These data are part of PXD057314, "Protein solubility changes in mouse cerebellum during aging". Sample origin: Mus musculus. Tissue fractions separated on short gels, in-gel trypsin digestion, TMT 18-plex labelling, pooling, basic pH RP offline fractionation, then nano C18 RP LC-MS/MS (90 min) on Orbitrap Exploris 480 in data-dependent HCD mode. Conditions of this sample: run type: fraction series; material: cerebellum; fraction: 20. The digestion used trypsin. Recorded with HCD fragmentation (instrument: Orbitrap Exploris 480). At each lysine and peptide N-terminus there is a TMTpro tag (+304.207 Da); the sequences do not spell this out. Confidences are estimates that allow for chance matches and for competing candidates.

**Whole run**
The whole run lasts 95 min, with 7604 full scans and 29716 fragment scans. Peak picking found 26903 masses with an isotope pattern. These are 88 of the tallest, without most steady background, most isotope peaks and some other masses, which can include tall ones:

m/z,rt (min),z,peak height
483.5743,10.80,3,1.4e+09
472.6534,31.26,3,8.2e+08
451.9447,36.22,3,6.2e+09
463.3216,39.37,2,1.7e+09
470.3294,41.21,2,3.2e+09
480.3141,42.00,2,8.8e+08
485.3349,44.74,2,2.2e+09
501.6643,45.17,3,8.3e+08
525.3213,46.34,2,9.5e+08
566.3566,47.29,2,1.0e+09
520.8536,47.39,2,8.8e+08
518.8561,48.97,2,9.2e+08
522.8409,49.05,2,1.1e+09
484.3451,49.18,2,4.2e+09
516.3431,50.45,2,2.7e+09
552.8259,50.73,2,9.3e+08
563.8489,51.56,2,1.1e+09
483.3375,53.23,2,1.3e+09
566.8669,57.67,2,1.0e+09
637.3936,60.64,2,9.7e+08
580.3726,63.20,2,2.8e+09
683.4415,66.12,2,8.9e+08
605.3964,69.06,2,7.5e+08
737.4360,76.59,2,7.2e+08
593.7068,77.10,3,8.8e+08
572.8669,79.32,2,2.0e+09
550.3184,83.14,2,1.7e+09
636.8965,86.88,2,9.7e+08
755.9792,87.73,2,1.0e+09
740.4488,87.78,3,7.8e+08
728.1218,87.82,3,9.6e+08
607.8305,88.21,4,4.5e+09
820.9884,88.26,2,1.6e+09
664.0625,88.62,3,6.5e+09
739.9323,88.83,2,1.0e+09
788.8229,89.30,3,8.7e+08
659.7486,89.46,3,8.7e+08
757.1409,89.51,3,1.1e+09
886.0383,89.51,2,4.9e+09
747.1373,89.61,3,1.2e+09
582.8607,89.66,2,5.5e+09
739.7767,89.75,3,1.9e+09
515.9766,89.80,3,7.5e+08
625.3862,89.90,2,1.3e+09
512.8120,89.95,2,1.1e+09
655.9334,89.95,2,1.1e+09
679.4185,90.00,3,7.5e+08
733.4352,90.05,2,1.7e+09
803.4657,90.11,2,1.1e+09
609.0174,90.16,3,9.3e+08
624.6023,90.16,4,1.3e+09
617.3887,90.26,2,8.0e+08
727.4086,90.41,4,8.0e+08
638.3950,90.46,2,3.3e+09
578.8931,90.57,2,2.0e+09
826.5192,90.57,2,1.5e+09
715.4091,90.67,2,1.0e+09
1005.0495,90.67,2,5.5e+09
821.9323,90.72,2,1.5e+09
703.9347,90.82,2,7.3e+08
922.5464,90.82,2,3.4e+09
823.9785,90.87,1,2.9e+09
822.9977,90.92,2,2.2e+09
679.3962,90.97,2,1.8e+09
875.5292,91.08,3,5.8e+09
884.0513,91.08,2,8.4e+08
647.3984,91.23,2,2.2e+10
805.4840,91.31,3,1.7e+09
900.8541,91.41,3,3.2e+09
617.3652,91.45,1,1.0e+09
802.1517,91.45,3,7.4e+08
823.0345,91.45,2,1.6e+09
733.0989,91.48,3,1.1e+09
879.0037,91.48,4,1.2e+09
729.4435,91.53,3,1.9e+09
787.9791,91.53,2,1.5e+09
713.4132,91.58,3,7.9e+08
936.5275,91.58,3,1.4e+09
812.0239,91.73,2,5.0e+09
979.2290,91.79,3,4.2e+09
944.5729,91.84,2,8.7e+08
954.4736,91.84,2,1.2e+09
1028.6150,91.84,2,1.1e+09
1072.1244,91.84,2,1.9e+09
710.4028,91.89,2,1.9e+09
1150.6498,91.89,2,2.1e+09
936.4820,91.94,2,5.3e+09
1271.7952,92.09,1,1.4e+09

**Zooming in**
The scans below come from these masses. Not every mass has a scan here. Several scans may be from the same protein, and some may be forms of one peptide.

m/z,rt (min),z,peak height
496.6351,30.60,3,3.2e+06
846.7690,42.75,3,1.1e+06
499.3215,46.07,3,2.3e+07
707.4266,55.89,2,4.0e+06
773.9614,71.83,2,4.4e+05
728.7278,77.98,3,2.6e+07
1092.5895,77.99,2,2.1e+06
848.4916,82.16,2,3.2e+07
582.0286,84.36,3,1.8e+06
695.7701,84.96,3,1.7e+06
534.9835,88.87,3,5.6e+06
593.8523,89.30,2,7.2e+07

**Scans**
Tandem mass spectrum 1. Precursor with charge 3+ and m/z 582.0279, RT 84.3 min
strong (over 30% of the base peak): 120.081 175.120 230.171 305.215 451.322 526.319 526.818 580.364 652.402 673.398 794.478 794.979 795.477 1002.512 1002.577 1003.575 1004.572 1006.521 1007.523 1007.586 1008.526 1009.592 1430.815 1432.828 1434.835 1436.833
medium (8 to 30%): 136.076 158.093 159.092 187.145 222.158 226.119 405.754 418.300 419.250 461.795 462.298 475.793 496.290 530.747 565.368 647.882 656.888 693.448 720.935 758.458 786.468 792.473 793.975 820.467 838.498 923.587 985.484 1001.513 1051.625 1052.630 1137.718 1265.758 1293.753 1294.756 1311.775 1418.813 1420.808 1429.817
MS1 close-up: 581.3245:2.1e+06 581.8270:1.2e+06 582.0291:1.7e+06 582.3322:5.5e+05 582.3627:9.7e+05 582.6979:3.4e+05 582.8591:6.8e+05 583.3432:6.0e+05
First choice: RQTFITLEK
Assignment confidence: near certain
From: Telomere-associated protein RIF1 (Rif1, Q6PR54)
Peak identities: 451.322 [y1], 580.364 [y2], 693.448 [y3], 419.250 [b4²⁺], 475.793 [b5²⁺], 1051.625 [b6], 526.319 [b6²⁺], 1293.753 [b8], 1265.758 [y8-H2O], 673.398 [b3-NH3], 820.467 [b4-NH3], 120.081 [immonium F], 305.215 [whole tag], 526.818 [b6²⁺ M+1], 1052.630 [b6 M+1]

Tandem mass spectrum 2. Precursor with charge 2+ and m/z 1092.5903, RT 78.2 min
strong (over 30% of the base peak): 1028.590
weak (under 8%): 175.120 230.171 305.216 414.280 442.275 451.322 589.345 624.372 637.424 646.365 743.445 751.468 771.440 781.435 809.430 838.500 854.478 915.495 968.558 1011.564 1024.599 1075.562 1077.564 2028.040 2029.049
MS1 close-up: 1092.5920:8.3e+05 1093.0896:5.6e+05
First choice: HFGYTSYSVSNSVK
Assignment confidence: near certain
From: Cathepsin B (Ctsb, P10605)
Peak identities: 451.322 [y1], 637.424 [y3], 751.468 [y4], 838.500 [y5], 1024.599 [y7], 442.275 [b1], 589.345 [b2], 646.365 [b3], 809.430 [b4], 414.280 [a1], 781.435 [a4], 305.216 [whole tag]

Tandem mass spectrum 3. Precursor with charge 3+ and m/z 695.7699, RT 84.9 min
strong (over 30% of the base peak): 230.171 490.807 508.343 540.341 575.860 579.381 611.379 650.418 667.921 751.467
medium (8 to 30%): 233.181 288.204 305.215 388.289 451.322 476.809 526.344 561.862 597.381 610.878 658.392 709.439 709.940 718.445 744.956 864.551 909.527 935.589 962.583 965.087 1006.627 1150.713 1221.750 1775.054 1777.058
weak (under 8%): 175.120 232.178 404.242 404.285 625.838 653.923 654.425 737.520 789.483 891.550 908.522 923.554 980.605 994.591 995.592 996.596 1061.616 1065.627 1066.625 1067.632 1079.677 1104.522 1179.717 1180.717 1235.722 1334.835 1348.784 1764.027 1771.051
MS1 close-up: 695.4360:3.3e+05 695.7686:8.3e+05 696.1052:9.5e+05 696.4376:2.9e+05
First choice: AKAEAALATAQK
Assignment confidence: toss-up
Lower-ranked matches: AKAEAALTAAQK, long shot
The order of two neighbouring residues is in doubt.
Peak identities for the first candidate: 451.322 [y1], 579.381 [y2], 650.418 [y3], 751.467 [y4], 935.589 [y6], 1006.627 [y7], 1079.677 [b5], 540.341 [b5²⁺], 1150.713 [b6], 575.860 [b6²⁺], 1334.835 [b8], 667.921 [b8²⁺], 718.445 [b9²⁺], 709.439 [b9-H2O²⁺], 744.956 [b10-H2O²⁺], 305.215 [whole tag], 709.940 [b9-H2O²⁺ M+1]

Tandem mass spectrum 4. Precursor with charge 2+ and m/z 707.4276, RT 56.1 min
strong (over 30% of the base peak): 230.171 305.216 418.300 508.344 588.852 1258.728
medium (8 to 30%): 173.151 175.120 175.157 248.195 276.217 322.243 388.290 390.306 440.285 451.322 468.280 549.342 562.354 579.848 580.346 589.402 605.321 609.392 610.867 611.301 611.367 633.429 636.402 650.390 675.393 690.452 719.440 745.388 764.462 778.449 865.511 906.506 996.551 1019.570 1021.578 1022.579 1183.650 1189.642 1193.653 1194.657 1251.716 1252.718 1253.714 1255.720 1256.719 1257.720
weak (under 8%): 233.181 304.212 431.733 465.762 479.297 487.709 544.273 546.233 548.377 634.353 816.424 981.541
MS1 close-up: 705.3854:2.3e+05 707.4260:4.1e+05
First choice: IMTQQGK
Assignment confidence: near certain
From: Nitric oxide synthase 1 (Nos1, Q9Z0J4)
Peak identities: 451.322 [y1], 508.344 [y2], 636.402 [y3], 764.462 [y4], 865.511 [y5], 996.551 [y6], 418.300 [b1], 549.342 [b2], 650.390 [b3], 778.449 [b4], 906.506 [b5], 390.306 [a1], 305.216 [whole tag]

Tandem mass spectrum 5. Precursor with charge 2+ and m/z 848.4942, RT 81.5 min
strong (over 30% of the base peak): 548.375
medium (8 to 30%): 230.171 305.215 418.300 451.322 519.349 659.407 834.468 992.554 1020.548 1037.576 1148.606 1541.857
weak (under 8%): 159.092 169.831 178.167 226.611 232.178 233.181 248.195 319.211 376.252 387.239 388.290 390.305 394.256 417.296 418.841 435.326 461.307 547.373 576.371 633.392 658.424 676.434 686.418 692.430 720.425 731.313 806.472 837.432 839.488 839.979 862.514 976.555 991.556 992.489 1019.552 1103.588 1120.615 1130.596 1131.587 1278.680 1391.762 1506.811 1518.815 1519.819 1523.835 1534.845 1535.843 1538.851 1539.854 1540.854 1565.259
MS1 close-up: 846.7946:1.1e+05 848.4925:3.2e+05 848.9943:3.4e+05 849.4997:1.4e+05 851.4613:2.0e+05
First choice: LTGGSNWQPK
Assignment confidence: near certain
From: Phosphatidylinositol-binding clathrin assembly protein (Picalm, Q7M6Y3)
Peak identities: 451.322 [y1], 548.375 [y2], 676.434 [y3], 862.514 [y4], 976.555 [y5], 1120.615 [y7], 1278.680 [y9], 418.300 [b1], 519.349 [b2], 576.371 [b3], 633.392 [b4], 720.425 [b5], 834.468 [b6], 1020.548 [b7], 1148.606 [b8], 658.424 [y3-H2O], 659.407 [y3-NH3], 1103.588 [y7-NH3], 1130.596 [b8-H2O], 1131.587 [b8-NH3], 390.305 [a1], 692.430 [a5], 806.472 [a6], 992.554 [a7], 839.488 [precursor-H2O²⁺], 839.979 [precursor-NH3²⁺], 159.092 [immonium W], 305.215 [whole tag]

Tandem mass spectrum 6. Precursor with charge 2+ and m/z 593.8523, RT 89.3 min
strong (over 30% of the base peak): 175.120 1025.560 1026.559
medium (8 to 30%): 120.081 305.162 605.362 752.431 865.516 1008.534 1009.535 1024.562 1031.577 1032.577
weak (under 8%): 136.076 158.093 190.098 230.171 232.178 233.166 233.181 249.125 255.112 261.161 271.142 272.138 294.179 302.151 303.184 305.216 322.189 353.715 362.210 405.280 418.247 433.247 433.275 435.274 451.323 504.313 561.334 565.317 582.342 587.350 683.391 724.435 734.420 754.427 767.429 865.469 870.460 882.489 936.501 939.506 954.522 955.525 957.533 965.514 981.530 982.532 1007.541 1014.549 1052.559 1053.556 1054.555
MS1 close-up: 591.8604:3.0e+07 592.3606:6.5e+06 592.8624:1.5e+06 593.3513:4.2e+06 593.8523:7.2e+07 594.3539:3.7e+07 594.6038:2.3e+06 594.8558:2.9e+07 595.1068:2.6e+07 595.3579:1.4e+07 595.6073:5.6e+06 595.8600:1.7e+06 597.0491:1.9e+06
First choice: QATFLFR
Assignment confidence: near certain
From: UAP56-interacting factor (Fyttd1, Q91Z49)
Peak identities: 175.120 [y1], 322.189 [y2], 435.274 [y3], 582.342 [y4], 683.391 [y5], 754.427 [y6], 433.275 [b1], 504.313 [b2], 605.362 [b3], 752.431 [b4], 865.516 [b5], 158.093 [y1-NH3], 305.162 [y2-NH3], 418.247 [y3-NH3], 565.317 [y4-NH3], 587.350 [b3-H2O], 734.420 [b4-H2O], 405.280 [a1], 724.435 [a4], 362.210 [TFL internal], 433.247 [ATFL internal], 120.081 [immonium F], 305.216 [whole tag]

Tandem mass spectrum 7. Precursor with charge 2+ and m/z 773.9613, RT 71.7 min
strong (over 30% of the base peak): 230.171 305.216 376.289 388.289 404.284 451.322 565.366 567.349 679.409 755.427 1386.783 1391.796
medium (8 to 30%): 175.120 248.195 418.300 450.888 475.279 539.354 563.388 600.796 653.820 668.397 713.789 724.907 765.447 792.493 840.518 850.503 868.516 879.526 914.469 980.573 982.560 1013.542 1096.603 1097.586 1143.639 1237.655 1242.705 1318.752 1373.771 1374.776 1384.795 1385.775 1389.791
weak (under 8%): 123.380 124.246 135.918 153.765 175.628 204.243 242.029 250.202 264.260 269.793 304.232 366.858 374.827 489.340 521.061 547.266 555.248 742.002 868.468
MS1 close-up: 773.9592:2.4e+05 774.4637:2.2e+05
First choice: VYTSLNNK
Assignment confidence: near certain
From: Telomere-associated protein RIF1 (Rif1, Q6PR54)
Peak identities: 451.322 [y1], 565.366 [y2], 679.409 [y3], 792.493 [y4], 879.526 [y5], 980.573 [y6], 1143.639 [y7], 404.284 [b1], 567.349 [b2], 668.397 [b3], 755.427 [b4], 868.516 [b5], 982.560 [b6], 1096.603 [b7], 850.503 [b5-H2O], 376.289 [a1], 539.354 [a2], 840.518 [a5], 765.447 [precursor-NH3²⁺], 305.216 [whole tag]

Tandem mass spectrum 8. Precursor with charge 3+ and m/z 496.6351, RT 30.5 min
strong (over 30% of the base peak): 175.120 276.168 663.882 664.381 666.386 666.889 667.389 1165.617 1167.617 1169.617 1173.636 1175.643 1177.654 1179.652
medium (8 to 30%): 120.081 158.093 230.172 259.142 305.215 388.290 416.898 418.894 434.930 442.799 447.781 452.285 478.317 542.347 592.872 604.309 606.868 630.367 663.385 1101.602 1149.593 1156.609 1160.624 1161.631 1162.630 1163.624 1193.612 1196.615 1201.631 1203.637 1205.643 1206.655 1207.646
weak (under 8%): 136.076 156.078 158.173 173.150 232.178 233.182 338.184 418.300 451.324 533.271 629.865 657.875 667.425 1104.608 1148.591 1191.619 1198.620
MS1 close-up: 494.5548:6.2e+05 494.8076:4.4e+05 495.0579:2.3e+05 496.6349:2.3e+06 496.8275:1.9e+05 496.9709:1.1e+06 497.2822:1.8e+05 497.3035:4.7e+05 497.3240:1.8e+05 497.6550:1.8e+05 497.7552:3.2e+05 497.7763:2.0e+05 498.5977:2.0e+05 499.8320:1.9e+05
First choice: FKAQETR
Assignment confidence: near certain
From: CDGSH iron-sulfur domain-containing protein 3, mitochondrial (Cisd3, B1AR13)
Peak identities: 175.120 [y1], 276.168 [y2], 533.271 [y4], 604.309 [y5], 452.285 [b1], 442.799 [b2²⁺], 478.317 [b3²⁺], 542.347 [b4²⁺], 606.868 [b5²⁺], 158.093 [y1-NH3], 259.142 [y2-NH3], 120.081 [immonium F], 305.215 [whole tag]

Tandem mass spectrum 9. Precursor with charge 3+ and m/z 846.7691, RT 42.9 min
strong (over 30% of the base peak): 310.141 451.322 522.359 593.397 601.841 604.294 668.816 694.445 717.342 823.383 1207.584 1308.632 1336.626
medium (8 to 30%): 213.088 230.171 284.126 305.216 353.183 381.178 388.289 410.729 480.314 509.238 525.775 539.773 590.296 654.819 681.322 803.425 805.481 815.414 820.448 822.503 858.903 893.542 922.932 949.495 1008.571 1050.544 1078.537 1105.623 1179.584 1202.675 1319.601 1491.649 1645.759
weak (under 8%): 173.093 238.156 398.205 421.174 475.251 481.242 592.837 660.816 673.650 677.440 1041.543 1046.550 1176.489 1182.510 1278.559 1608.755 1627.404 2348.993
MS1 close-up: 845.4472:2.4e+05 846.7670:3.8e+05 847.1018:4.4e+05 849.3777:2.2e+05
First choice: RTEEEEEEPPDAQTAAK
Assignment confidence: near certain
From: Regulator of G-protein signaling 10 (Rgs10, Q9CQE5)
Peak identities: 451.322 [y1], 522.359 [y2], 593.397 [y3], 694.445 [y4], 822.503 [y5], 893.542 [y6], 1008.571 [y7], 1105.623 [y8], 1202.675 [y9], 601.841 [y9²⁺], 820.448 [b4], 410.729 [b4²⁺], 949.495 [b5], 475.251 [b5²⁺], 1078.537 [b6], 539.773 [b6²⁺], 1207.584 [b7], 604.294 [b7²⁺], 1336.626 [b8], 668.816 [b8²⁺], 717.342 [b9²⁺], 1645.759 [b11], 823.383 [b11²⁺], 858.903 [b12²⁺], 922.932 [b13²⁺], 805.481 [y5-NH3], 592.837 [y9-H2O²⁺], 803.425 [b4-NH3], 1319.601 [b8-NH3], 1050.544 [a6], 1179.584 [a7], 1308.632 [a8], 173.093 [TA internal], 213.088 [PD internal], 284.126 [PDA internal], 310.141 [PPD internal], 381.178 [PPDA internal], 509.238 [PPDAQ internal], 305.216 [whole tag]

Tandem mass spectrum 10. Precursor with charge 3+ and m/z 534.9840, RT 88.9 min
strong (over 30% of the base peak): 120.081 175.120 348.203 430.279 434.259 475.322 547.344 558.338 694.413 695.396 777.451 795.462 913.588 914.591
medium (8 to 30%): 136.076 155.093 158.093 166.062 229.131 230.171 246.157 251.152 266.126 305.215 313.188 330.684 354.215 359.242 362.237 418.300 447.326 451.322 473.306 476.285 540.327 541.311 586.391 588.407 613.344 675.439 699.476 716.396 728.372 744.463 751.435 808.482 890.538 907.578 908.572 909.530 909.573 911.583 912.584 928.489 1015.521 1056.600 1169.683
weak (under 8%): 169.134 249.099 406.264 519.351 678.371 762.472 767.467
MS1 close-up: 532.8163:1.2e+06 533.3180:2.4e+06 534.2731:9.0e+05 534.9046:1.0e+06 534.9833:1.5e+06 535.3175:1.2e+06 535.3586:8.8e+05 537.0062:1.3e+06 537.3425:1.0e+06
First choice: ELFTIHQALAR
Assignment confidence: near certain
From: Proline rich 35 (Prr35, E0CXQ2)
Peak identities: 175.120 [y1], 246.157 [y2], 359.242 [y3], 430.279 [y4], 558.338 [y5], 695.396 [y6], 348.203 [y6²⁺], 808.482 [y7], 909.530 [y8], 1056.600 [y9], 1169.683 [y10], 434.259 [b1], 547.344 [b2], 694.413 [b3], 795.462 [b4], 158.093 [y1-NH3], 229.131 [y2-NH3], 541.311 [y5-NH3], 678.371 [y6-NH3], 777.451 [b4-H2O], 890.538 [b5-H2O], 406.264 [a1], 519.351 [a2], 767.467 [a4], 251.152 [IH internal], 266.126 [HQ internal], 313.188 [QAL internal], 120.081 [immonium F], 305.215 [whole tag]

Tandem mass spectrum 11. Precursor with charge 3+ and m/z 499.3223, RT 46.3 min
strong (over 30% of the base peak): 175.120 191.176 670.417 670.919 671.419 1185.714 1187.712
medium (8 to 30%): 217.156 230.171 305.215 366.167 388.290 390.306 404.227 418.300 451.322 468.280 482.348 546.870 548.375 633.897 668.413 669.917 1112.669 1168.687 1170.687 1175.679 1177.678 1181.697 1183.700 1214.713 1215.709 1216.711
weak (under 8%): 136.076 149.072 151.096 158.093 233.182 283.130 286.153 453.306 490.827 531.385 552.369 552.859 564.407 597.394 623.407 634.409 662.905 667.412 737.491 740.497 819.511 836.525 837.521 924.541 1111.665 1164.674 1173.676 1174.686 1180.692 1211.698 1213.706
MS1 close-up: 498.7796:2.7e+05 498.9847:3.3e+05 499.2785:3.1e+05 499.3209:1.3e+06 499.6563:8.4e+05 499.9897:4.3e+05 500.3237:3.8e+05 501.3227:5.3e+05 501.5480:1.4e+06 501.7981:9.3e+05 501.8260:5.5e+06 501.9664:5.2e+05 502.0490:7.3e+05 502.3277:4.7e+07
First choice: IIKETQR
Assignment confidence: very likely
From: Ubiquitin-conjugating enzyme E2 N (Ube2n, P61089)
Peak identities: 175.120 [y1], 404.227 [y3], 418.300 [b1], 531.385 [b2], 482.348 [b3²⁺], 546.870 [b4²⁺], 597.394 [b5²⁺], 158.093 [y1-NH3], 286.153 [y2-NH3], 390.306 [a1], 305.215 [whole tag]

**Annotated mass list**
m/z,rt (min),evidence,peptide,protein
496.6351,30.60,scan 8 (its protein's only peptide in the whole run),FKAQETR,Cisd3 (rests on one peptide)
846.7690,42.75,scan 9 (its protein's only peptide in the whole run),RTEEEEEEPPDAQTAAK,Rgs10 (rests on one peptide)
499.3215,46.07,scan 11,IIKETQR,Ube2n
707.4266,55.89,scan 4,IMTQQGK,Nos1
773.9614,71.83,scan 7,VYTSLNNK,Rif1
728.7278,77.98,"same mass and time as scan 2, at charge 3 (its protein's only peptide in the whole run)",HFGYTSYSVSNSVK,Ctsb (rests on one peptide)
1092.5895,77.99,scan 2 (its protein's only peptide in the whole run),HFGYTSYSVSNSVK,Ctsb (rests on one peptide)
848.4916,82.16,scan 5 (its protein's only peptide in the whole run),LTGGSNWQPK,Picalm (rests on one peptide)
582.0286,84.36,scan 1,RQTFITLEK,Rif1
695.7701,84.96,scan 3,AKAEAALATAQK (only a guess),-
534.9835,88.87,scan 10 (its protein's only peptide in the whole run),ELFTIHQALAR,Prr35 (rests on one peptide)
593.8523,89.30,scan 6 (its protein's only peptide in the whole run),QATFLFR,Fyttd1 (rests on one peptide)

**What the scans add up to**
- Scans 1 and 7: 2 peptides of Telomere-associated protein RIF1 (Rif1, Q6PR54). These scans cover residues 874-881 and 1213-1221 of its 2419 residues.